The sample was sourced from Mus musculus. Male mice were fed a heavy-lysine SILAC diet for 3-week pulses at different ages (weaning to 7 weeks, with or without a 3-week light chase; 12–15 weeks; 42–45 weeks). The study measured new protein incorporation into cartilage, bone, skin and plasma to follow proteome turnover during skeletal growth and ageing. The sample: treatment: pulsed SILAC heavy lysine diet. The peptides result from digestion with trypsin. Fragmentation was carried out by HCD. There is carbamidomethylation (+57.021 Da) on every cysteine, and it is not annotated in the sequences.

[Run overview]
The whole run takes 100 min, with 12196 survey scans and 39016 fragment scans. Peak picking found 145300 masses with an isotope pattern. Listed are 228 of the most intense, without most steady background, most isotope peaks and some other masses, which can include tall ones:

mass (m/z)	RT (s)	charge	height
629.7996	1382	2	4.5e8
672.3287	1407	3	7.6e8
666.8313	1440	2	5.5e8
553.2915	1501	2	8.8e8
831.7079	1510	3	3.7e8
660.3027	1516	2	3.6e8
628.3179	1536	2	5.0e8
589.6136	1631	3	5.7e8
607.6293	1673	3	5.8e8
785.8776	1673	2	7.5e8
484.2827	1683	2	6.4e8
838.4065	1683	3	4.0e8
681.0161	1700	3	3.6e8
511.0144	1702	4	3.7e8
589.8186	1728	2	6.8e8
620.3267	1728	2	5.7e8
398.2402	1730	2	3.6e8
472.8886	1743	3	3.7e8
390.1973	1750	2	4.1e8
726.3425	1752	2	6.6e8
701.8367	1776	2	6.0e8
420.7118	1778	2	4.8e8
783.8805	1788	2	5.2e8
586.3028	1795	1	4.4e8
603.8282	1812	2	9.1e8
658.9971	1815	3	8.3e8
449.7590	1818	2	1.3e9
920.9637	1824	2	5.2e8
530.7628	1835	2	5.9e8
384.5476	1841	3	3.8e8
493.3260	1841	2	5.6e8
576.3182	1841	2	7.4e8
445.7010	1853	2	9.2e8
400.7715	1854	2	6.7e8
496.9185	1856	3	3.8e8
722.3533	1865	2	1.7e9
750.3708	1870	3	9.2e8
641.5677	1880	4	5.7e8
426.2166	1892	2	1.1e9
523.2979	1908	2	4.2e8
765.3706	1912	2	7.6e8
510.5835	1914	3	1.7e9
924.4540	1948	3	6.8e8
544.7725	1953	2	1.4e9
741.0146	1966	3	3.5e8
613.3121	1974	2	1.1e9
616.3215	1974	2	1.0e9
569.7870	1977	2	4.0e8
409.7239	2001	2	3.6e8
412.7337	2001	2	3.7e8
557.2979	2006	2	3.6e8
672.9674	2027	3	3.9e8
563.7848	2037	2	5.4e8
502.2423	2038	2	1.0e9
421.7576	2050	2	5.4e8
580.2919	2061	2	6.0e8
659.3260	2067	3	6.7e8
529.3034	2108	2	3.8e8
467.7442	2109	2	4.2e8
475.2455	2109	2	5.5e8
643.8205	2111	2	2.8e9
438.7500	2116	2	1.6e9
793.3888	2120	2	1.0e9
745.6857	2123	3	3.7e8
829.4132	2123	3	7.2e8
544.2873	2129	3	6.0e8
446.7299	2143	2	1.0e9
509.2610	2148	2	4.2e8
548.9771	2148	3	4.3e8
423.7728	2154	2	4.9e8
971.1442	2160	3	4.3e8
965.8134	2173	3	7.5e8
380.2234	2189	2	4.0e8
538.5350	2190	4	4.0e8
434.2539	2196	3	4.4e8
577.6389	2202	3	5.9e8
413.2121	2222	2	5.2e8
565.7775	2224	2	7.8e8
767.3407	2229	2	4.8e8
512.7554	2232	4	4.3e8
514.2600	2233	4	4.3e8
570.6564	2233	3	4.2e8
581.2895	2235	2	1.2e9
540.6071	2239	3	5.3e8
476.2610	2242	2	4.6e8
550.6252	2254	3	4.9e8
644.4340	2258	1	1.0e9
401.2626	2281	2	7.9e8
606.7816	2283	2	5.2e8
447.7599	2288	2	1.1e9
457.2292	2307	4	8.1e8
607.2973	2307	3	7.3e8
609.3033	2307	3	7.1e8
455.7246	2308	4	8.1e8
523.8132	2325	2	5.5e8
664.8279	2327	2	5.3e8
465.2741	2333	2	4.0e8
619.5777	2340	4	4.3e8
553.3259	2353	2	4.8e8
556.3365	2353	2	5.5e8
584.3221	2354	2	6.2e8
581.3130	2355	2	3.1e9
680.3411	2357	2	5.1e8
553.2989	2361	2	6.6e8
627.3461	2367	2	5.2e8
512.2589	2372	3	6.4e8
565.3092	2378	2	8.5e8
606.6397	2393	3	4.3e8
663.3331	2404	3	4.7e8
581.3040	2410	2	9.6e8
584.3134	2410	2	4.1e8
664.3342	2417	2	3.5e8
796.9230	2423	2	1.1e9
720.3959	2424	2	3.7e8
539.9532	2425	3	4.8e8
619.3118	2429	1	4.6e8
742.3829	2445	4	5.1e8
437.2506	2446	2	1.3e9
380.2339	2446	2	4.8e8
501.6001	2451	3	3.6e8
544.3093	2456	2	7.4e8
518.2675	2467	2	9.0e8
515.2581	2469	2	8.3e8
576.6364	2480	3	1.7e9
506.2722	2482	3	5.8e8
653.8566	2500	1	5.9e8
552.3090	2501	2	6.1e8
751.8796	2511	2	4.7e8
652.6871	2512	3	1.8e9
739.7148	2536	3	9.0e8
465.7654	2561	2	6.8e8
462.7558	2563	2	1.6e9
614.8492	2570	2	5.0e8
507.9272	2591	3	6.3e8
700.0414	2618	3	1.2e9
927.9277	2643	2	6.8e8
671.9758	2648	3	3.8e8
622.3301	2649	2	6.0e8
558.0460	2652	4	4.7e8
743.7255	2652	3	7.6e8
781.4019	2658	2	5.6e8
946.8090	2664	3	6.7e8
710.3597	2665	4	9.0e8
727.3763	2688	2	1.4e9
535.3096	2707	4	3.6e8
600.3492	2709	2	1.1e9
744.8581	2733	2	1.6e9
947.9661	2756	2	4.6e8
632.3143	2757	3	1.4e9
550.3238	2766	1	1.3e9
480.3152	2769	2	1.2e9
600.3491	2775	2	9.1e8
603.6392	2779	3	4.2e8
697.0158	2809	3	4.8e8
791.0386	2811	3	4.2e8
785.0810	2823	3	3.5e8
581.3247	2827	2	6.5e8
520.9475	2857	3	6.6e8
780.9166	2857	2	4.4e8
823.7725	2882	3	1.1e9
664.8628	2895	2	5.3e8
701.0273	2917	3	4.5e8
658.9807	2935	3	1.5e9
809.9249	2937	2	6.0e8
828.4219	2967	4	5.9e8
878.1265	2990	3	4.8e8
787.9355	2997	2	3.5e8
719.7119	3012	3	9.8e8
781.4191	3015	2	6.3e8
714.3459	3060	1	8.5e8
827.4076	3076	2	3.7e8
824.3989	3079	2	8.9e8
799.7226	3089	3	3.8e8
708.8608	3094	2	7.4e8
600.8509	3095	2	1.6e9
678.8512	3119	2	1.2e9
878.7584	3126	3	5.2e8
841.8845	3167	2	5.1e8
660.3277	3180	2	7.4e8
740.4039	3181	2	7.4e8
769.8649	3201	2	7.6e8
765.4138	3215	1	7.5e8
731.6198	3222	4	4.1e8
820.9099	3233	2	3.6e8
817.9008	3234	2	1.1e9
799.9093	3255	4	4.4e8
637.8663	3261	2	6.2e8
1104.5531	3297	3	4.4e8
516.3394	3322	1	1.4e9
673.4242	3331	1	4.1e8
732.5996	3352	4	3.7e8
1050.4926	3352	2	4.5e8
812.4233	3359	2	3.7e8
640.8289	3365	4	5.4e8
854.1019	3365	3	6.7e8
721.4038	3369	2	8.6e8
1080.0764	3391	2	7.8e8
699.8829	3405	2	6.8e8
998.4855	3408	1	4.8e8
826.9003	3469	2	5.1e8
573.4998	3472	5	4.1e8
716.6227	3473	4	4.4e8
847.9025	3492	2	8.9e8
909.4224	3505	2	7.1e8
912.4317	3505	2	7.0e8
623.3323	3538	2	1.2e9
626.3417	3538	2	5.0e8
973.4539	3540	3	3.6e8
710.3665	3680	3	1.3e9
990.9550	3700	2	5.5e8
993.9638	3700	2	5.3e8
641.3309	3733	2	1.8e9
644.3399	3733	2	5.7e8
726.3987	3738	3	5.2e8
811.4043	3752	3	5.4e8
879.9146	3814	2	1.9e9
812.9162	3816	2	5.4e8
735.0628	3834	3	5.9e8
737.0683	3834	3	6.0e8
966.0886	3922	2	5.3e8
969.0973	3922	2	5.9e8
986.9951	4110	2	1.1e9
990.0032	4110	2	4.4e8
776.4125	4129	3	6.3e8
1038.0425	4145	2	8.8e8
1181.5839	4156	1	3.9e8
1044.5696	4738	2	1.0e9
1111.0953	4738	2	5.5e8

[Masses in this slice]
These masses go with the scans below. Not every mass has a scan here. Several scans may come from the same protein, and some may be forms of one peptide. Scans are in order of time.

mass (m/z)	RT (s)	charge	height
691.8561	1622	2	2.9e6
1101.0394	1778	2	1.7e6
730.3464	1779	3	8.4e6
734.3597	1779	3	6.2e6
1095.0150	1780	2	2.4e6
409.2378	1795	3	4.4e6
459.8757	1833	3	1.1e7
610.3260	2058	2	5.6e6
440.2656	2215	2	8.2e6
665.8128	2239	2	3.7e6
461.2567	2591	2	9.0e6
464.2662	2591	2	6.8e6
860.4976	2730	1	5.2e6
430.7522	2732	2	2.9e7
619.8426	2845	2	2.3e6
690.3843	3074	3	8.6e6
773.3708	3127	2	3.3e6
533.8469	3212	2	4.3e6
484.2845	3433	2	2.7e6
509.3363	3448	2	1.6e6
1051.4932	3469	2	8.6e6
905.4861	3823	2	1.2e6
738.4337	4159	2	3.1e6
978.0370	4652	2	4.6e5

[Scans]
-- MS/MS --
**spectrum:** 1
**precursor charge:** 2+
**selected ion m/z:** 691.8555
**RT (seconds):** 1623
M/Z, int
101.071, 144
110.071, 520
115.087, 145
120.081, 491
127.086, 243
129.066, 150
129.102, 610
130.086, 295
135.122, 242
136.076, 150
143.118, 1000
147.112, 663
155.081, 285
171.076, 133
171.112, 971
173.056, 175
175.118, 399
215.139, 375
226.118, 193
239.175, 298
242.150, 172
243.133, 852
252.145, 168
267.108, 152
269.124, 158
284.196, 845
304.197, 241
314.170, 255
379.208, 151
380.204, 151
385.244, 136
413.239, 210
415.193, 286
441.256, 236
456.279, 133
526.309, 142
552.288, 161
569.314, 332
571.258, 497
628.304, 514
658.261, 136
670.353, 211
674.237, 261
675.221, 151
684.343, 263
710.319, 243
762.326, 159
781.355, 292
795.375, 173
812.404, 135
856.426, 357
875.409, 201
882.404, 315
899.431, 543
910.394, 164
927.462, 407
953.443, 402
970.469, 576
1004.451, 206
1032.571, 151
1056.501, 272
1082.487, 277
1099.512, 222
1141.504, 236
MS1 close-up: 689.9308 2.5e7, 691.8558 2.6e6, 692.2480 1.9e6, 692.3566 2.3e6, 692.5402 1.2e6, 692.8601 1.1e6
Candidates: {"GLLEASQDGAHR[+0.9840]K": "very likely"}
Peak annotations: imm. Q (101.07); imm. H (110.07); GA internal (129.07); y1-H2O (129.10); y1-NH3 (130.09); a2 (143.12); y1 (147.11); b2 (171.11); DG internal (173.06); LE-CO internal (215.14); LE internal (243.13); b3 (284.20); y2 (304.20); LEA internal (314.17); a4 (385.24); b4 (413.24); y3 (441.26); y5-NH3 (552.29); y5 (569.31); y6 (684.34); y7-NH3 (795.38); y7 (812.40); y8-NH3 (882.40); y8 (899.43); y9-NH3 (953.44); y9 (970.47); y10-NH3 (1082.49); y10 (1099.51)

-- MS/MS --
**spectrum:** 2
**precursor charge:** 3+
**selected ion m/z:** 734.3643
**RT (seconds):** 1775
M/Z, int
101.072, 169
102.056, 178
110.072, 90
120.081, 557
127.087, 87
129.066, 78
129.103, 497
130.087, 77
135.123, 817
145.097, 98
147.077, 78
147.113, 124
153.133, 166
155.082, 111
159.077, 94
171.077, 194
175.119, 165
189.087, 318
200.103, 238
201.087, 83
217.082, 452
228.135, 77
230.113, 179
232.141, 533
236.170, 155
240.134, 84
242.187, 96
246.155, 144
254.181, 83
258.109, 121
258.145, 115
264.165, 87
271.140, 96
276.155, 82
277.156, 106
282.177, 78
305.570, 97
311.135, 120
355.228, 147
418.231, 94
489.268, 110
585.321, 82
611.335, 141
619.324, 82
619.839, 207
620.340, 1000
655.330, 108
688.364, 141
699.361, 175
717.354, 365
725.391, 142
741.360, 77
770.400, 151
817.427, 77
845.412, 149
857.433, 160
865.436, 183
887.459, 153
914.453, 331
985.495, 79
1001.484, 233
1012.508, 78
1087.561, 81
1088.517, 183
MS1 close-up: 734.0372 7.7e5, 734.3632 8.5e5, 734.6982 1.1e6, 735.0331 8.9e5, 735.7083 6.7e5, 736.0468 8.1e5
Candidates: {"TK[+6.0201]SENGLEFTSSGSANTETTK[+6.0201]": "very likely"}
Peak annotations: imm. E (102.06); imm. F (120.08); y1-H2O (135.12); y1 (153.13); b2 (236.17); y2 (254.18); y3 (355.23); y5 (585.32); y6 (699.36); y7 (770.40); y8 (857.43); b8 (865.44); y9 (914.45); y10 (1001.48); b9 (1012.51); y11 (1088.52)

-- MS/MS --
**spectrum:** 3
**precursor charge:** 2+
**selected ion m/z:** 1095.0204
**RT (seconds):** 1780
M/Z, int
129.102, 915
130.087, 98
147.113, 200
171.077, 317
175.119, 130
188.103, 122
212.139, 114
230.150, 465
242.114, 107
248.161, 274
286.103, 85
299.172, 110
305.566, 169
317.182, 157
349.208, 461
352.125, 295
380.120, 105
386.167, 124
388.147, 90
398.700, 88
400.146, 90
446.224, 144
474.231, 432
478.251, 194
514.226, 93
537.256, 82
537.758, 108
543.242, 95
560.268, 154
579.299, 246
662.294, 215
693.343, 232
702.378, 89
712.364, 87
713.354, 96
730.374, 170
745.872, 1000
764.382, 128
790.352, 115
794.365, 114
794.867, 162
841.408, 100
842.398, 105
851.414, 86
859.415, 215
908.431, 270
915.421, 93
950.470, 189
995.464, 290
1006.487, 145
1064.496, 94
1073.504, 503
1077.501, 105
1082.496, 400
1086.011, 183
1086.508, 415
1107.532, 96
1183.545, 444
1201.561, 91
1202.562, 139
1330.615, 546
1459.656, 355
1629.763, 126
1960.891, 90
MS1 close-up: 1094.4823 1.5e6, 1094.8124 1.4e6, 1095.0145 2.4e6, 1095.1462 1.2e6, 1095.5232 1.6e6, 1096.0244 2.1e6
Candidates: {"TKSENGLEFTSSGSANTETTK": "very likely"}
Peak annotations: y1-H2O (129.10); y1-NH3 (130.09); y1 (147.11); b2-H2O (212.14); b2 (230.15); y2 (248.16); b3-H2O (299.17); b3 (317.18); y3 (349.21); SENG internal (388.15); b4 (446.22); y4 (478.25); b5-NH3 (543.24); b5 (560.27); y5 (579.30); y6 (693.34); a7 (702.38); b7-H2O (712.36); b7-NH3 (713.35); b7 (730.37); y7 (764.38); b8-H2O (841.41); b8-NH3 (842.40); y8 (851.41); b8 (859.42); y9 (908.43); y10 (995.46); b9 (1006.49); y11-H2O (1064.50); y11 (1082.50); p-H2O(2+) (1086.01); p-NH3(2+) (1086.51); b10 (1107.53); y12 (1183.55); y13 (1330.62); y14 (1459.66); y16 (1629.76)

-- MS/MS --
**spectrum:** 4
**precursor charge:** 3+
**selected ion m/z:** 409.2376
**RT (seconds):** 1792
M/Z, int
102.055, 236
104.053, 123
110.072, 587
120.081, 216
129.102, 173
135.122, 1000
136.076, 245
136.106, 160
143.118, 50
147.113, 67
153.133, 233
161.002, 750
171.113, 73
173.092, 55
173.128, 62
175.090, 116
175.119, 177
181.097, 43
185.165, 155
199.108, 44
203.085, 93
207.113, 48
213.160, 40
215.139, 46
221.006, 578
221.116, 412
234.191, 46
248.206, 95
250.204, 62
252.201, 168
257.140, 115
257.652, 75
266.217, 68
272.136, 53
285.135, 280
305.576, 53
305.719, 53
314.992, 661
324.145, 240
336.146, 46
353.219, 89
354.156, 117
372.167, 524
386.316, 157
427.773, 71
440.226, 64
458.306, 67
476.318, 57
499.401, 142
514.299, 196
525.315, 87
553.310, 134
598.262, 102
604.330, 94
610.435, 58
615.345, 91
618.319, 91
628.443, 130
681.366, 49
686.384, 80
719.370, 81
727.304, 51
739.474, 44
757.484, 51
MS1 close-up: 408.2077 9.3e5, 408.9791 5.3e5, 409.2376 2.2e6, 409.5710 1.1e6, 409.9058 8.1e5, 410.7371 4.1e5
Candidates: {"HFSPEELK[+6.0201]VK[+6.0201]": "near certain"}
Peak annotations: imm. E (102.06); imm. H (110.07); imm. F (120.08); y1-H2O (135.12); y1-NH3 (136.11); y1 (153.13); y2-H2O (234.19); y4(2+) (250.20); y2 (252.20); a2 (257.14); b2 (285.14); y5-H2O(2+) (305.72); b3-H2O (354.16); b3 (372.17); y3 (386.32); y7(2+) (427.77); ELK[+6.0201]V internal (476.32); y4 (499.40); b5 (598.26); y5-H2O (610.44); y5 (628.44); b6 (727.30); y6-H2O (739.47); y6 (757.48)

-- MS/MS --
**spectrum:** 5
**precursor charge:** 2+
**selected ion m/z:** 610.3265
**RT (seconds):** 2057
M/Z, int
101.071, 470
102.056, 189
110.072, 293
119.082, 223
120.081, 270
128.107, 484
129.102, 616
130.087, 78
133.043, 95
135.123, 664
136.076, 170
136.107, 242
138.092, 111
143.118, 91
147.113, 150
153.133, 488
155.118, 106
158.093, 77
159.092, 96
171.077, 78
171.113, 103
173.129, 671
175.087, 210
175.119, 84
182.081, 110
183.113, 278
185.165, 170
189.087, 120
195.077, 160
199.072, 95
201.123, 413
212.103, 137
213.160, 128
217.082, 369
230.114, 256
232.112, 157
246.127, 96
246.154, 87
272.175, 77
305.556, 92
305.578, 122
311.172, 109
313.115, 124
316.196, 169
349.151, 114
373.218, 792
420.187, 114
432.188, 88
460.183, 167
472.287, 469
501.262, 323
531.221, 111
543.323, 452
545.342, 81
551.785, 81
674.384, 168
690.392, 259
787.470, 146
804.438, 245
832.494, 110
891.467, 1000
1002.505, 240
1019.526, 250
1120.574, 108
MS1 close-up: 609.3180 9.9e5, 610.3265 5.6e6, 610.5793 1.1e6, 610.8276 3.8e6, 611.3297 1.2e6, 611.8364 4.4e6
Candidates: {"VTQSNFAVGYK[+6.0201]": "near certain"}
Peak annotations: imm. Q (101.07); imm. F (120.08); y1-H2O (135.12); imm. Y (136.08); y1-NH3 (136.11); AV-CO internal (143.12); y1 (153.13); AV internal (171.11); a2 (173.13); b2-H2O (183.11); b2 (201.12); TQ-H2O internal (212.10); TQ internal (230.11); b3-H2O (311.17); y2 (316.20); SNF internal (349.15); y3 (373.22); SNFA internal (420.19); y4 (472.29); y9-H2O(2+) (501.26); y5 (543.32); y10-H2O(2+) (551.79); y6 (690.39); y7 (804.44); y8 (891.47); y9-NH3 (1002.51); y9 (1019.53); y10 (1120.57)

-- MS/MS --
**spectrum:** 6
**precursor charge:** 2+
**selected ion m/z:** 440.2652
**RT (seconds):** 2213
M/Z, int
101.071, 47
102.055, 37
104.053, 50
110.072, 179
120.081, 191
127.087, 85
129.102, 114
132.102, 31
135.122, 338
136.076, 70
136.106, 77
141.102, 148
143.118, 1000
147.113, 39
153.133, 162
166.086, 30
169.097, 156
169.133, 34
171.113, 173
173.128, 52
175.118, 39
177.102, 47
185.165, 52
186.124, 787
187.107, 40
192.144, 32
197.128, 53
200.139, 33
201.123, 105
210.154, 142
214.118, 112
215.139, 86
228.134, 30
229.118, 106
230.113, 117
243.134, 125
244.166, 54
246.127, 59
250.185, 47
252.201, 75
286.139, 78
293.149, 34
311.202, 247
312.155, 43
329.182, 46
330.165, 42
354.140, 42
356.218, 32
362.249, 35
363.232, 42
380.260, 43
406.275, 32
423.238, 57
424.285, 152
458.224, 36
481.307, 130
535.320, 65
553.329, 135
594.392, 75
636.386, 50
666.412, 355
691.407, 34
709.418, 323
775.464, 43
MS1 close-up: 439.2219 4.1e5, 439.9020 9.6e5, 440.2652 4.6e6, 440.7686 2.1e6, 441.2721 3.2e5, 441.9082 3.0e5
Candidates: {"NVLELTGK[+6.0201]": "near certain"}
Peak annotations: imm. E (102.06); y1-H2O (135.12); y1-NH3 (136.11); y1 (153.13); a2 (186.12); y2-H2O (192.14); y2 (210.15); b2 (214.12); y3 (311.20); LEL internal (356.22); y4-H2O (406.28); y4 (424.29); y5-H2O (535.32); y5 (553.33); y6 (666.41)

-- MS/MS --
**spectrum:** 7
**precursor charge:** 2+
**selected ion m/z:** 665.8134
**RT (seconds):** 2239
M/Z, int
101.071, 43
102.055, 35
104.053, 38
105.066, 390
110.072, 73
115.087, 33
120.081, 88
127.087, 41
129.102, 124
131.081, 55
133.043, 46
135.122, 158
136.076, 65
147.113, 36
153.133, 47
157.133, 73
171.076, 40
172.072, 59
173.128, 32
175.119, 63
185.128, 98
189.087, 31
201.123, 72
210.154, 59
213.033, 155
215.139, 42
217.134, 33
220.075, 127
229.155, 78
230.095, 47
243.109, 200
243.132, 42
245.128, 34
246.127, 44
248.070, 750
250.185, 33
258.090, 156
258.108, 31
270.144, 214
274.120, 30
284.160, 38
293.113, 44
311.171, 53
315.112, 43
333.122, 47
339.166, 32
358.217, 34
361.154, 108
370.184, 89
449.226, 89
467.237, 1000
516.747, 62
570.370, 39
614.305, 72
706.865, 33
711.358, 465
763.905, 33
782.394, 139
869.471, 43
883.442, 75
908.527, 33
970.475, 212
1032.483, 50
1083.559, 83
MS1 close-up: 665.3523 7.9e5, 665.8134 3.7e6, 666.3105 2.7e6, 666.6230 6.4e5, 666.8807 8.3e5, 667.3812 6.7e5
Candidates: {"SCISTAPFPCGK[+6.0201]": "near certain"}
Peak annotations: imm. F (120.08); imm. C(cam) (133.04); y1-H2O (135.12); y1 (153.13); ST-H2O internal (171.08); IS-CO internal (173.13); ST internal (189.09); IS internal (201.12); y2 (210.15); PF-CO internal (217.13); a2 (220.08); PC-CO internal (230.10); PF internal (245.13); CI-CO internal (246.13); b2 (248.07); PC internal (258.09); TAP internal (270.14); CI internal (274.12); PCG internal (315.11); b3 (361.15); y3 (370.18); y4-H2O (449.23); y4 (467.24); y5 (614.31); y6 (711.36); y7 (782.39); y8 (883.44); y9 (970.48); y10 (1083.56)

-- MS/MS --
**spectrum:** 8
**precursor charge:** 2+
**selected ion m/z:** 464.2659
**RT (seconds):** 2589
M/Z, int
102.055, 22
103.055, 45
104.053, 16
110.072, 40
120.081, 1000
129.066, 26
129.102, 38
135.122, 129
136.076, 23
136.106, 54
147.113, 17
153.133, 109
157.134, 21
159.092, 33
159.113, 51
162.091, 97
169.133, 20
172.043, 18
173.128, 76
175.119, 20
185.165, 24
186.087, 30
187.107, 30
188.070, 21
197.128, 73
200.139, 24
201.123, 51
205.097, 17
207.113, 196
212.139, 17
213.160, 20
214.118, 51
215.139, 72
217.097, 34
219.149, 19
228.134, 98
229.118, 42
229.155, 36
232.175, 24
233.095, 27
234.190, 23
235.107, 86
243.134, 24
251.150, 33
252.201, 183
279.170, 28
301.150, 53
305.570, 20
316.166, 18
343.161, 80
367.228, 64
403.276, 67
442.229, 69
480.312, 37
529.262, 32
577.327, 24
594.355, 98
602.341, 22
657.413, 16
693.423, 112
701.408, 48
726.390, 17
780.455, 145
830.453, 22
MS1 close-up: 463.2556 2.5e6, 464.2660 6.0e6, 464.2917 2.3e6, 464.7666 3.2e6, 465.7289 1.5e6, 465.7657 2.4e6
Candidates: {"FSVNLDVK[+6.0201]": "near certain"}
Peak annotations: imm. F (120.08); y1-H2O (135.12); y1-NH3 (136.11); y1 (153.13); SV-CO internal (159.11); SV internal (187.11); NL-CO internal (200.14); LD-CO internal (201.12); a2 (207.11); VN internal (214.12); b2-H2O (217.10); NL internal (228.13); LD internal (229.12); y2-H2O (234.19); b2 (235.11); y2 (252.20); SVN internal (301.15); b3-H2O (316.17); NLD internal (343.16); y3 (367.23); VNLD internal (442.23); y4 (480.31); y5-NH3 (577.33); y5 (594.36); y6 (693.42); y7 (780.46)

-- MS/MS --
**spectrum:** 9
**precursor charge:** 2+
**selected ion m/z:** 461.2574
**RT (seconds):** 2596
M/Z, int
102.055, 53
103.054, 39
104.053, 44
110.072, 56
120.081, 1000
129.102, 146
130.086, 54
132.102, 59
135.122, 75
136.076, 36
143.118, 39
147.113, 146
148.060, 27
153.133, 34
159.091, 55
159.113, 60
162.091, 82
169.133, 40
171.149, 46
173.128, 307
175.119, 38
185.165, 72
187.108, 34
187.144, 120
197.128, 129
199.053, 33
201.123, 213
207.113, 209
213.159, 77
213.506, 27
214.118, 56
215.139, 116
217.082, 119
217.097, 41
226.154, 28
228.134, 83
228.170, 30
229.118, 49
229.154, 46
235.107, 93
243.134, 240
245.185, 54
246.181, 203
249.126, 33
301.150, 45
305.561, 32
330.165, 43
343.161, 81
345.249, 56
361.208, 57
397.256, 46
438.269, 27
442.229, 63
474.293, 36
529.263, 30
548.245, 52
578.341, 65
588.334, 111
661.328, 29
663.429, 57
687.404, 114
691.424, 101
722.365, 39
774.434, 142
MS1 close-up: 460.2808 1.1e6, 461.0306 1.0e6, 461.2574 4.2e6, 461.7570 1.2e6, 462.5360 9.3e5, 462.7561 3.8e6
Relative to scan 8, this peptide measures about 6.02 Da lighter. The peaks in common include that scan's b2. Shifted by that mass: that scan's y1 to 147.11, y2 to 246.18, y3 to 361.21, y4 to 474.29, y5 to 588.33.
Candidates: {"FSVNLDVK": "near certain"}
Peak annotations: imm. F (120.08); y1-H2O (129.10); y1-NH3 (130.09); y1 (147.11); a2 (207.11); b2-H2O (217.10); y2-H2O (228.17); y2-NH3 (229.15); b2 (235.11); y2 (246.18); SVN internal (301.15); NLD internal (343.16); y3 (361.21); VNLD internal (442.23); y4 (474.29); y5 (588.33); y6 (687.40); y7 (774.43)

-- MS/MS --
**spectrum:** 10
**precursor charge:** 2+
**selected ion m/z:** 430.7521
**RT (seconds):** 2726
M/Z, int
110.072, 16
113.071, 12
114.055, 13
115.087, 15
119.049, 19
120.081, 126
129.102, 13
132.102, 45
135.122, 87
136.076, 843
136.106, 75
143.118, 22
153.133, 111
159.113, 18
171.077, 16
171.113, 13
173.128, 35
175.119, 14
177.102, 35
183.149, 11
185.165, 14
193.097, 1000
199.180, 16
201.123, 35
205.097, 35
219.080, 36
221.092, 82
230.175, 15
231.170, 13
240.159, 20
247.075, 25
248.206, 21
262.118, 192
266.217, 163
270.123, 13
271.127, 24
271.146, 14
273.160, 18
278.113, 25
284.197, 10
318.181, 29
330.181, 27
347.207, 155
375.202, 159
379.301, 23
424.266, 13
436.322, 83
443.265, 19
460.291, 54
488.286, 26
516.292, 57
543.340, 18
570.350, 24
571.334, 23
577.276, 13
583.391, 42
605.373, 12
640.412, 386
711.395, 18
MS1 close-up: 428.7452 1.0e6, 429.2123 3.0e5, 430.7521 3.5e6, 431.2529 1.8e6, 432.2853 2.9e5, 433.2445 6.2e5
Candidates: {"GYGFGLIK[+6.0201]": "near certain"}
Peak annotations: imm. F (120.08); y1-H2O (135.12); imm. Y (136.08); y1-NH3 (136.11); GL-CO internal (143.12); y1 (153.13); GL internal (171.11); GF-CO internal (177.10); a2 (193.10); GF internal (205.10); b2 (221.09); y2-H2O (248.21); GFG internal (262.12); y2 (266.22); b3 (278.11); GLI internal (284.20); FGL internal (318.18); GFGL internal (375.20); y3 (379.30); y4 (436.32); b6-H2O (577.28); y5 (583.39); y6 (640.41)

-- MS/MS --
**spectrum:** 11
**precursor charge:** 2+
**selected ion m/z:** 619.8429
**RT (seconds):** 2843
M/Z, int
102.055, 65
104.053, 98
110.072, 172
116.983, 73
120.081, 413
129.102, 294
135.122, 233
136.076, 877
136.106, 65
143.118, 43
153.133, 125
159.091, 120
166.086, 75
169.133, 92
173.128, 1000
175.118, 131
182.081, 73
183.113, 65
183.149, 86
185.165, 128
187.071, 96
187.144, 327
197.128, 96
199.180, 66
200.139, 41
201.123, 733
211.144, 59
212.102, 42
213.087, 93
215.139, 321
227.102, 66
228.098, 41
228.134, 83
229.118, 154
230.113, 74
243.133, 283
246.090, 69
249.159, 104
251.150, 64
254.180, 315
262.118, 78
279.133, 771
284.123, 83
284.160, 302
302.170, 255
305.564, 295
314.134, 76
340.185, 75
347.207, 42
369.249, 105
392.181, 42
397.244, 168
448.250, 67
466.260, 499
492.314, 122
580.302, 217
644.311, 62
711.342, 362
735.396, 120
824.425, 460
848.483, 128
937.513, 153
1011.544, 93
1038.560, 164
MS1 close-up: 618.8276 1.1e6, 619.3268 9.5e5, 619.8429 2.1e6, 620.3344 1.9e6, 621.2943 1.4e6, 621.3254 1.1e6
Candidates: {"SLTLLMNPDTK[+6.0201]": "near certain"}
Peak annotations: imm. M (104.05); y1-H2O (135.12); y1-NH3 (136.11); y1 (153.13); a2 (173.13); b2-H2O (183.11); LT-CO internal (187.14); LT-H2O internal (197.13); b2 (201.12); NP internal (212.10); PD internal (213.09); LT internal (215.14); MN internal (246.09); y2 (254.18); b3-H2O (284.16); b3 (302.17); PDT internal (314.13); b4-H2O (397.24); y4-H2O (448.25); y4 (466.26); y5 (580.30); y6 (711.34); y7 (824.43); y8 (937.51); y9 (1038.56)

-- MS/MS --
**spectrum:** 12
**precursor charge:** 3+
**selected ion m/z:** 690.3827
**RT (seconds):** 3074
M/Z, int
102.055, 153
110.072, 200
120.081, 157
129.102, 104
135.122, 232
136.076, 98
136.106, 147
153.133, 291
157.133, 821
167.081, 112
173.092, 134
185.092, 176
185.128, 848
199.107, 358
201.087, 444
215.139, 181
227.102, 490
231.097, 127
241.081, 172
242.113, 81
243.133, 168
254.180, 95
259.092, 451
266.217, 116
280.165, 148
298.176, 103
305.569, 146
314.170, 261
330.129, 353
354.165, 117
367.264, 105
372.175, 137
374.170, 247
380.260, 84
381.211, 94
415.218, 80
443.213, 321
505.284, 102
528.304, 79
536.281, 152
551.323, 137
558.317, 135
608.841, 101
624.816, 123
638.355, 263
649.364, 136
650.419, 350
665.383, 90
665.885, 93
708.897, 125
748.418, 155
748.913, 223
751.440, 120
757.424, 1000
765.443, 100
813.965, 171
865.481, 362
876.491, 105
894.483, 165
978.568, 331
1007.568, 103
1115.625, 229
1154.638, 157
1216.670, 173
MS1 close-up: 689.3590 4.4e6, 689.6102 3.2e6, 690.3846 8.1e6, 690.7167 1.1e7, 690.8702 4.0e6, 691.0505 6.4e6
Candidates: {"LAEELPSLTHLNLSGNNLK[+6.0201]": "near certain"}
Peak annotations: imm. E (102.06); imm. H (110.07); y1-H2O (135.12); y1-NH3 (136.11); y1 (153.13); a2 (157.13); PS-H2O internal (167.08); AE-CO internal (173.09); PS internal (185.09); b2 (185.13); AE internal (201.09); LT internal (215.14); EE-CO internal (231.10); EE-H2O internal (241.08); EL internal (243.13); EE internal (259.09); y2 (266.22); LPS-H2O internal (280.17); LPS internal (298.18); b3 (314.17); AEE internal (330.13); EEL-H2O internal (354.17); EEL internal (372.18); y3 (380.26); a4 (415.22); b4 (443.21); PSLTH internal (536.28); y5 (551.32); y10(2+) (558.32); y11(2+) (608.84); y6 (638.36); PSLTHL internal (649.36); y12(2+) (665.38); y12(2+) M+1 (665.89); y13(2+) (708.90); y14-H2O(2+) (748.42); y14-NH3(2+) (748.91); y7 (751.44); y14(2+) (757.42); y15(2+) (813.97); y8 (865.48); y9 (978.57); y10 (1115.63); y11 (1216.67)

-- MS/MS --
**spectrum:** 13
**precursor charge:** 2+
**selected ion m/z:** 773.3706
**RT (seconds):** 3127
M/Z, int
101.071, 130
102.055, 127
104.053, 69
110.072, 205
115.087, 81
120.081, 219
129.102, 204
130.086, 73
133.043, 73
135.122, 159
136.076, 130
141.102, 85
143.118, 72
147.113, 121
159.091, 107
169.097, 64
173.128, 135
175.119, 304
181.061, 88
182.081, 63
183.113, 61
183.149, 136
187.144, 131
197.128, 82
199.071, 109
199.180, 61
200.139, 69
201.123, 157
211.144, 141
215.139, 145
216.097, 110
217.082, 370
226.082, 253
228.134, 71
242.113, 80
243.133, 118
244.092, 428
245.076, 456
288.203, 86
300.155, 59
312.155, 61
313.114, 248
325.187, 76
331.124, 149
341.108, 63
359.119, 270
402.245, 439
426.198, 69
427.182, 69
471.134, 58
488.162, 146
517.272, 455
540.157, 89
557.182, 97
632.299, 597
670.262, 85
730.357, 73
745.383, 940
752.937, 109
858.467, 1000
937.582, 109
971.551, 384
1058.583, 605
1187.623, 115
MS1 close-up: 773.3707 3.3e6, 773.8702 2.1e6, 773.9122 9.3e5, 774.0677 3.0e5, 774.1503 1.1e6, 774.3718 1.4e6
Candidates: {"DENESLLLDDNIR": "near certain"}
Peak annotations: imm. E (102.06); SL-CO internal (173.13); y1 (175.12); SL-H2O internal (183.11); NI-CO internal (200.14); SL internal (201.12); EN-CO internal (216.10); a2 (217.08); EN-H2O internal (226.08); NI internal (228.13); EN internal (244.09); b2 (245.08); y2 (288.20); a3 (331.12); b3-H2O (341.11); b3 (359.12); y3 (402.25); b4-NH3 (471.13); b4 (488.16); y4 (517.27); b5-H2O (557.18); y5 (632.30); b6-H2O (670.26); y6 (745.38); y7 (858.47); y8 (971.55); y9 (1058.58); y10 (1187.62)

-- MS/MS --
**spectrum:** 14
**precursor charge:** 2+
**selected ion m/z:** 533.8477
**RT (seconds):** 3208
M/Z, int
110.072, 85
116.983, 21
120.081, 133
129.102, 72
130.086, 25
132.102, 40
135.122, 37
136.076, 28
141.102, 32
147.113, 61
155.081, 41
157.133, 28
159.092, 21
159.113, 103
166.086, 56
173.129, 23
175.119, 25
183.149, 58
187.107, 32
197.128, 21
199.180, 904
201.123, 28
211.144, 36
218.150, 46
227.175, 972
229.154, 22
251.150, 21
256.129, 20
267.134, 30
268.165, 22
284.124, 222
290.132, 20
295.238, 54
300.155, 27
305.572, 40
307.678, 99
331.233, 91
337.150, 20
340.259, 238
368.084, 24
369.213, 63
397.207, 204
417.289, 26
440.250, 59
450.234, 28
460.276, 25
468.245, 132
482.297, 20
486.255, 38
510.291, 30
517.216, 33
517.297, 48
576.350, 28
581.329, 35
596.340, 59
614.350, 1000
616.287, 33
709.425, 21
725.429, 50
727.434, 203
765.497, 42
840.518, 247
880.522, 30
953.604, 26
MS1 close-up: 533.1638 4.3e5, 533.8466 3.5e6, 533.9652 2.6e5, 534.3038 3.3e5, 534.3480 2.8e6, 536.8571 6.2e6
Candidates: no reliable match

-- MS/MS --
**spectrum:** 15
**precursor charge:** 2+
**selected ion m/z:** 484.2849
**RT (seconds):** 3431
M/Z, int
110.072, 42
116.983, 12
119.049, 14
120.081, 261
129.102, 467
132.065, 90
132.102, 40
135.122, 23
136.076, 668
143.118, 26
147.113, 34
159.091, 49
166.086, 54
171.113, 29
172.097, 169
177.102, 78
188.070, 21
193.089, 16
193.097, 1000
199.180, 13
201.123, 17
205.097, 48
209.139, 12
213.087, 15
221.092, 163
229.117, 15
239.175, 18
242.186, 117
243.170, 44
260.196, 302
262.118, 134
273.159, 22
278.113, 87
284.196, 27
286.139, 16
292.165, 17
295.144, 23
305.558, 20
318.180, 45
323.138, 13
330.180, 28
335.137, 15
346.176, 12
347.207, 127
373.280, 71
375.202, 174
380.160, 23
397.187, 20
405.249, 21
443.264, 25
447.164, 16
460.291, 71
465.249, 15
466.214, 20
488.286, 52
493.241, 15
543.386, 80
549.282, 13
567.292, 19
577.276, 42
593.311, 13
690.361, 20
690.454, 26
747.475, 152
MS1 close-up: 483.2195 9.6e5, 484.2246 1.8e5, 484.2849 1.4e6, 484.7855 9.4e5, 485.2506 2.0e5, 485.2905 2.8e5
Against scan 10, this peptide measures about 107.07 Da heavier. The peaks in common include scan 10's b2 and b3. Shifted by that mass: that scan's y1 to 260.20 (y2 here), y2 to 373.28 (y3 here), y4 to 543.39 (y5 here), y5 to 690.45 (y6 here), y6 to 747.48 (y7 here).
Candidates: {"GYGFGLIKL": "near certain"}
Peak annotations: imm. F (120.08); y1 (132.10); imm. Y (136.08); GL-CO internal (143.12); GL internal (171.11); GF-CO internal (177.10); a2 (193.10); GF internal (205.10); b2 (221.09); y2-H2O (242.19); y2-NH3 (243.17); y2 (260.20); GFG internal (262.12); b3 (278.11); GLI internal (284.20); FGL internal (318.18); y3 (373.28); GFGL internal (375.20); y5 (543.39); b6-H2O (577.28); b7-H2O (690.36); y6 (690.45); y7 (747.48)

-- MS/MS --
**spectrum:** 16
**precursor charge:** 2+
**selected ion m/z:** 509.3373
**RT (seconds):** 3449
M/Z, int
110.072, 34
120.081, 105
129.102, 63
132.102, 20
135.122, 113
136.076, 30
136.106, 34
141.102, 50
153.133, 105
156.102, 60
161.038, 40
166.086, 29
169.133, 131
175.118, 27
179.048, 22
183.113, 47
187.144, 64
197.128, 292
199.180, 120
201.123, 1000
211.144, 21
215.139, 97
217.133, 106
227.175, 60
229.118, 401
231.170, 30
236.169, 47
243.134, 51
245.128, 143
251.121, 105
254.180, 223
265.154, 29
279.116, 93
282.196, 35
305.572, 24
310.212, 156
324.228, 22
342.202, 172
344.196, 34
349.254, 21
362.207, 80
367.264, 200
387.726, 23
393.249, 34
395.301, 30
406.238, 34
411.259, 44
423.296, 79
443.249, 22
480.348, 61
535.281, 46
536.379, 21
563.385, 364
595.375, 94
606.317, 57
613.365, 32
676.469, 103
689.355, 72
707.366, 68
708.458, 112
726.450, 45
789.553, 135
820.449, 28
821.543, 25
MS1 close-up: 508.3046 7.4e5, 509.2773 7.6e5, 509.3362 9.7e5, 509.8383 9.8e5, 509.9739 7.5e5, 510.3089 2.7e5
Candidates: {"DILLPVITK[+6.0201]": "near certain"}
Peak annotations: y1-H2O (135.12); y1-NH3 (136.11); y1 (153.13); PV-CO internal (169.13); IT-CO internal (187.14); PV internal (197.13); IL-CO internal (199.18); a2 (201.12); LP internal (211.14); IT internal (215.14); IL internal (227.18); b2 (229.12); y2-H2O (236.17); y2 (254.18); y5(2+) (282.20); LPV internal (310.21); LLP internal (324.23); b3 (342.20); y3-H2O (349.25); y3 (367.26); PVIT internal (411.26); LLPV internal (423.30); y5 (563.39); y6 (676.47); y7 (789.55)

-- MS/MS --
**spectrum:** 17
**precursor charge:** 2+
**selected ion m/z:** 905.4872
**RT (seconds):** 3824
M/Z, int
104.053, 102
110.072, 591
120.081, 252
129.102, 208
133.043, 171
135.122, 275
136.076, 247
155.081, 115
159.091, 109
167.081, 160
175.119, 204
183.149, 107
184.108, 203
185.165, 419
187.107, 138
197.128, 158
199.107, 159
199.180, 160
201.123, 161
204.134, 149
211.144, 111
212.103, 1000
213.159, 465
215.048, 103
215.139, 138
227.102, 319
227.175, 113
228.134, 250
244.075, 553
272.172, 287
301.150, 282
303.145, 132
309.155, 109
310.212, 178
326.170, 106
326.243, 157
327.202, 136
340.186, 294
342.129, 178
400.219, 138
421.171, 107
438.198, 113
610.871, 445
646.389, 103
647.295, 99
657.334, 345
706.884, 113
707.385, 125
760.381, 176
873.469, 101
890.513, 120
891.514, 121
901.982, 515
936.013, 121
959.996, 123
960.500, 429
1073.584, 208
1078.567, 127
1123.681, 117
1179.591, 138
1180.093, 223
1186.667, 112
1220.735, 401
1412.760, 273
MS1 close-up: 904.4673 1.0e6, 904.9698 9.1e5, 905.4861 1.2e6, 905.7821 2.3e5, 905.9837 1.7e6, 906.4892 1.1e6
Candidates: {"VSPNPELLSLLQN[+0.9840]AEGK": "toss-up", "VSPNPELLSLLQ[+0.9840]NAEGK": "long shot"}
Positional isomers that this scan does not fully resolve.
Peak annotations for the first candidate: y1-H2O (129.10); b2 (187.11); y2 (204.13); y6 (647.30); y13(2+) (706.88); y13(2+) M+1 (707.39); y7 (760.38); y8 (873.47); y9 (960.50); y10 (1073.58); y11 (1186.67); y13 (1412.76)

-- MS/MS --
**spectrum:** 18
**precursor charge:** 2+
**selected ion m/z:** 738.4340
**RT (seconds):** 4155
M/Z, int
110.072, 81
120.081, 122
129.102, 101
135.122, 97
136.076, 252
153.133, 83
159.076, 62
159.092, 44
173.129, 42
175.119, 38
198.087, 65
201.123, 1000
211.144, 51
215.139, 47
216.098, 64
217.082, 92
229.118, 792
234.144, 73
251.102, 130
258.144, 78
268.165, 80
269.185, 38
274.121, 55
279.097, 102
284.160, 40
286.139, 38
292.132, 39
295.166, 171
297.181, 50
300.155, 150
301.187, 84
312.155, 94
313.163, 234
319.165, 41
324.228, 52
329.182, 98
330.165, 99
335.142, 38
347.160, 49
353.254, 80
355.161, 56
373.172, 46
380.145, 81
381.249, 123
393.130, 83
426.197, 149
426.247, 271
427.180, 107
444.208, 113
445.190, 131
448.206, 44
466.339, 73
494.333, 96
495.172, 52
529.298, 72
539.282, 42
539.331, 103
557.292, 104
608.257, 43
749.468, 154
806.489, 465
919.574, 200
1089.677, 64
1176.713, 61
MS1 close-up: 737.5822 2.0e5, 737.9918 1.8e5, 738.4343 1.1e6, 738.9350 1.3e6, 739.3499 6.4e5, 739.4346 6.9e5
Candidates: {"DIASGLIGPLILCK[+6.0201]": "near certain"}
Peak annotations: y1-H2O (135.12); y1 (153.13); AS internal (159.08); ASG-H2O internal (198.09); a2 (201.12); PL internal (211.14); ASG internal (216.10); b2 (229.12); SGL internal (258.14); IGP internal (268.17); LC internal (274.12); b3 (300.16); y2 (313.16); PLI internal (324.23); IASG internal (329.18); LIGP internal (381.25); b5-H2O (426.20); y3 (426.25); b5 (444.21); a6 (529.30); b6-H2O (539.28); y4 (539.33); b6 (557.29); y6 (749.47); y7 (806.49); y8 (919.57); y10 (1089.68); y11 (1176.71)

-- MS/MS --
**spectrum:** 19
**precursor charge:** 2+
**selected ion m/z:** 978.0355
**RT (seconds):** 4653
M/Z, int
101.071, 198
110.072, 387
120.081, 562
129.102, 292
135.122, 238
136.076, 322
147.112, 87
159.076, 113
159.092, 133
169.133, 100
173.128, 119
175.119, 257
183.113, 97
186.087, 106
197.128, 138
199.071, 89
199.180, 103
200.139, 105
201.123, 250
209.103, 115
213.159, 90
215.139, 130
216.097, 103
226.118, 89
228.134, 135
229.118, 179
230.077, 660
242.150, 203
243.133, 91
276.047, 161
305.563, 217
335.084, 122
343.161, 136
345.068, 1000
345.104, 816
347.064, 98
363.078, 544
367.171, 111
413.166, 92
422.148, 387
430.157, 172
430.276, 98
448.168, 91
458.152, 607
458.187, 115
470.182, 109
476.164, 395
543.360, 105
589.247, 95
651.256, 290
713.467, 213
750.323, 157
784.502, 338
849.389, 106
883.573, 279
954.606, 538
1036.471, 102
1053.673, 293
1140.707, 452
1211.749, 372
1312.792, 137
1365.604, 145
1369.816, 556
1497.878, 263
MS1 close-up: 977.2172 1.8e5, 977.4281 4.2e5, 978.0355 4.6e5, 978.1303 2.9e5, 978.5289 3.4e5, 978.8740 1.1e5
Candidates: {"NDDIQGTASVAVAGLLAALR": "likely", "NDDIQGTASVAVAGILAALR": "long shot"}
The I/L forms fit the peaks equally well.
Peak annotations for the first candidate: imm. Q (101.07); y1 (175.12); VAG internal (228.13); b2 (230.08); AVA internal (242.15); b3 (345.10); y4 (430.28); b4 (458.19); y5 (543.36); y7 (713.47); y8 (784.50); y9 (883.57); y10 (954.61); y11 (1053.67); y12 (1140.71); y13 (1211.75); y14 (1312.79); y15 (1369.82); y16 (1497.88)

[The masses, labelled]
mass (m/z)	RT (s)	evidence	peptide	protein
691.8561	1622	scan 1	GLLEASQDGAHR[+0.9840]K	Hhatl
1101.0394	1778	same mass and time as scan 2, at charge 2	TK[+6.0201]SENGLEFTSSGSANTETTK[+6.0201]	Vdac1
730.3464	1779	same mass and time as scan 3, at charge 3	TKSENGLEFTSSGSANTETTK	Vdac1
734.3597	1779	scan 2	TK[+6.0201]SENGLEFTSSGSANTETTK[+6.0201]	Vdac1
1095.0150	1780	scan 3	TKSENGLEFTSSGSANTETTK	Vdac1
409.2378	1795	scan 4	HFSPEELK[+6.0201]VK[+6.0201]	Cryab
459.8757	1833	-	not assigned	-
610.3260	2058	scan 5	VTQSNFAVGYK[+6.0201]	Vdac1
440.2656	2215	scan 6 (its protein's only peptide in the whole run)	NVLELTGK[+6.0201]	Gatd3 (rests on one peptide)
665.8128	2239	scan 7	SCISTAPFPCGK[+6.0201]	F10
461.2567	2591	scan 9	FSVNLDVK	Cryab
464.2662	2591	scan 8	FSVNLDVK[+6.0201]	Cryab
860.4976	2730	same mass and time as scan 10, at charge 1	GYGFGLIK[+6.0201]	Vdac1
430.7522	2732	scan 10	GYGFGLIK[+6.0201]	Vdac1
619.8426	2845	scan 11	SLTLLMNPDTK[+6.0201]	Cp
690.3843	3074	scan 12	LAEELPSLTHLNLSGNNLK[+6.0201]	Anp32b
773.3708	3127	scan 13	DENESLLLDDNIR	Cp
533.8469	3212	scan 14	not assigned	-
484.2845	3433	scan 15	GYGFGLIKL	Vdac1
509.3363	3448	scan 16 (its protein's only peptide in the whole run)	DILLPVITK[+6.0201]	Dock2 (rests on one peptide)
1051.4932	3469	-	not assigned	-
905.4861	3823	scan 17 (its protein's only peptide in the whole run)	VSPNPELLSLLQN[+0.9840]AEGK (site uncertain)	Synpo2 (rests on one peptide)
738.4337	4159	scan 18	DIASGLIGPLILCK[+6.0201]	Cp
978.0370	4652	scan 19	NDDIQGTASVAVAGLLAALR (I or L uncertain)	Me1 (or a close relative)

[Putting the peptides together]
- Scans 2, 3, 5, 10 and 15: 4 peptides of Non-selective voltage-gated ion channel VDAC1 (Vdac1, Q60932). These scans cover residues 34-42, 46-66 and 177-187 of its 296 residues.
- Scans 4, 8 and 9: 2 peptides of Alpha-crystallin B chain (Cryab, P23927). These scans cover residues 75-92 of its 175 residues.
- Scans 11, 13 and 18: 3 peptides of Ceruloplasmin (Cp, Q61147). These scans cover residues 187-200, 581-593 and 677-687 of its 1061 residues.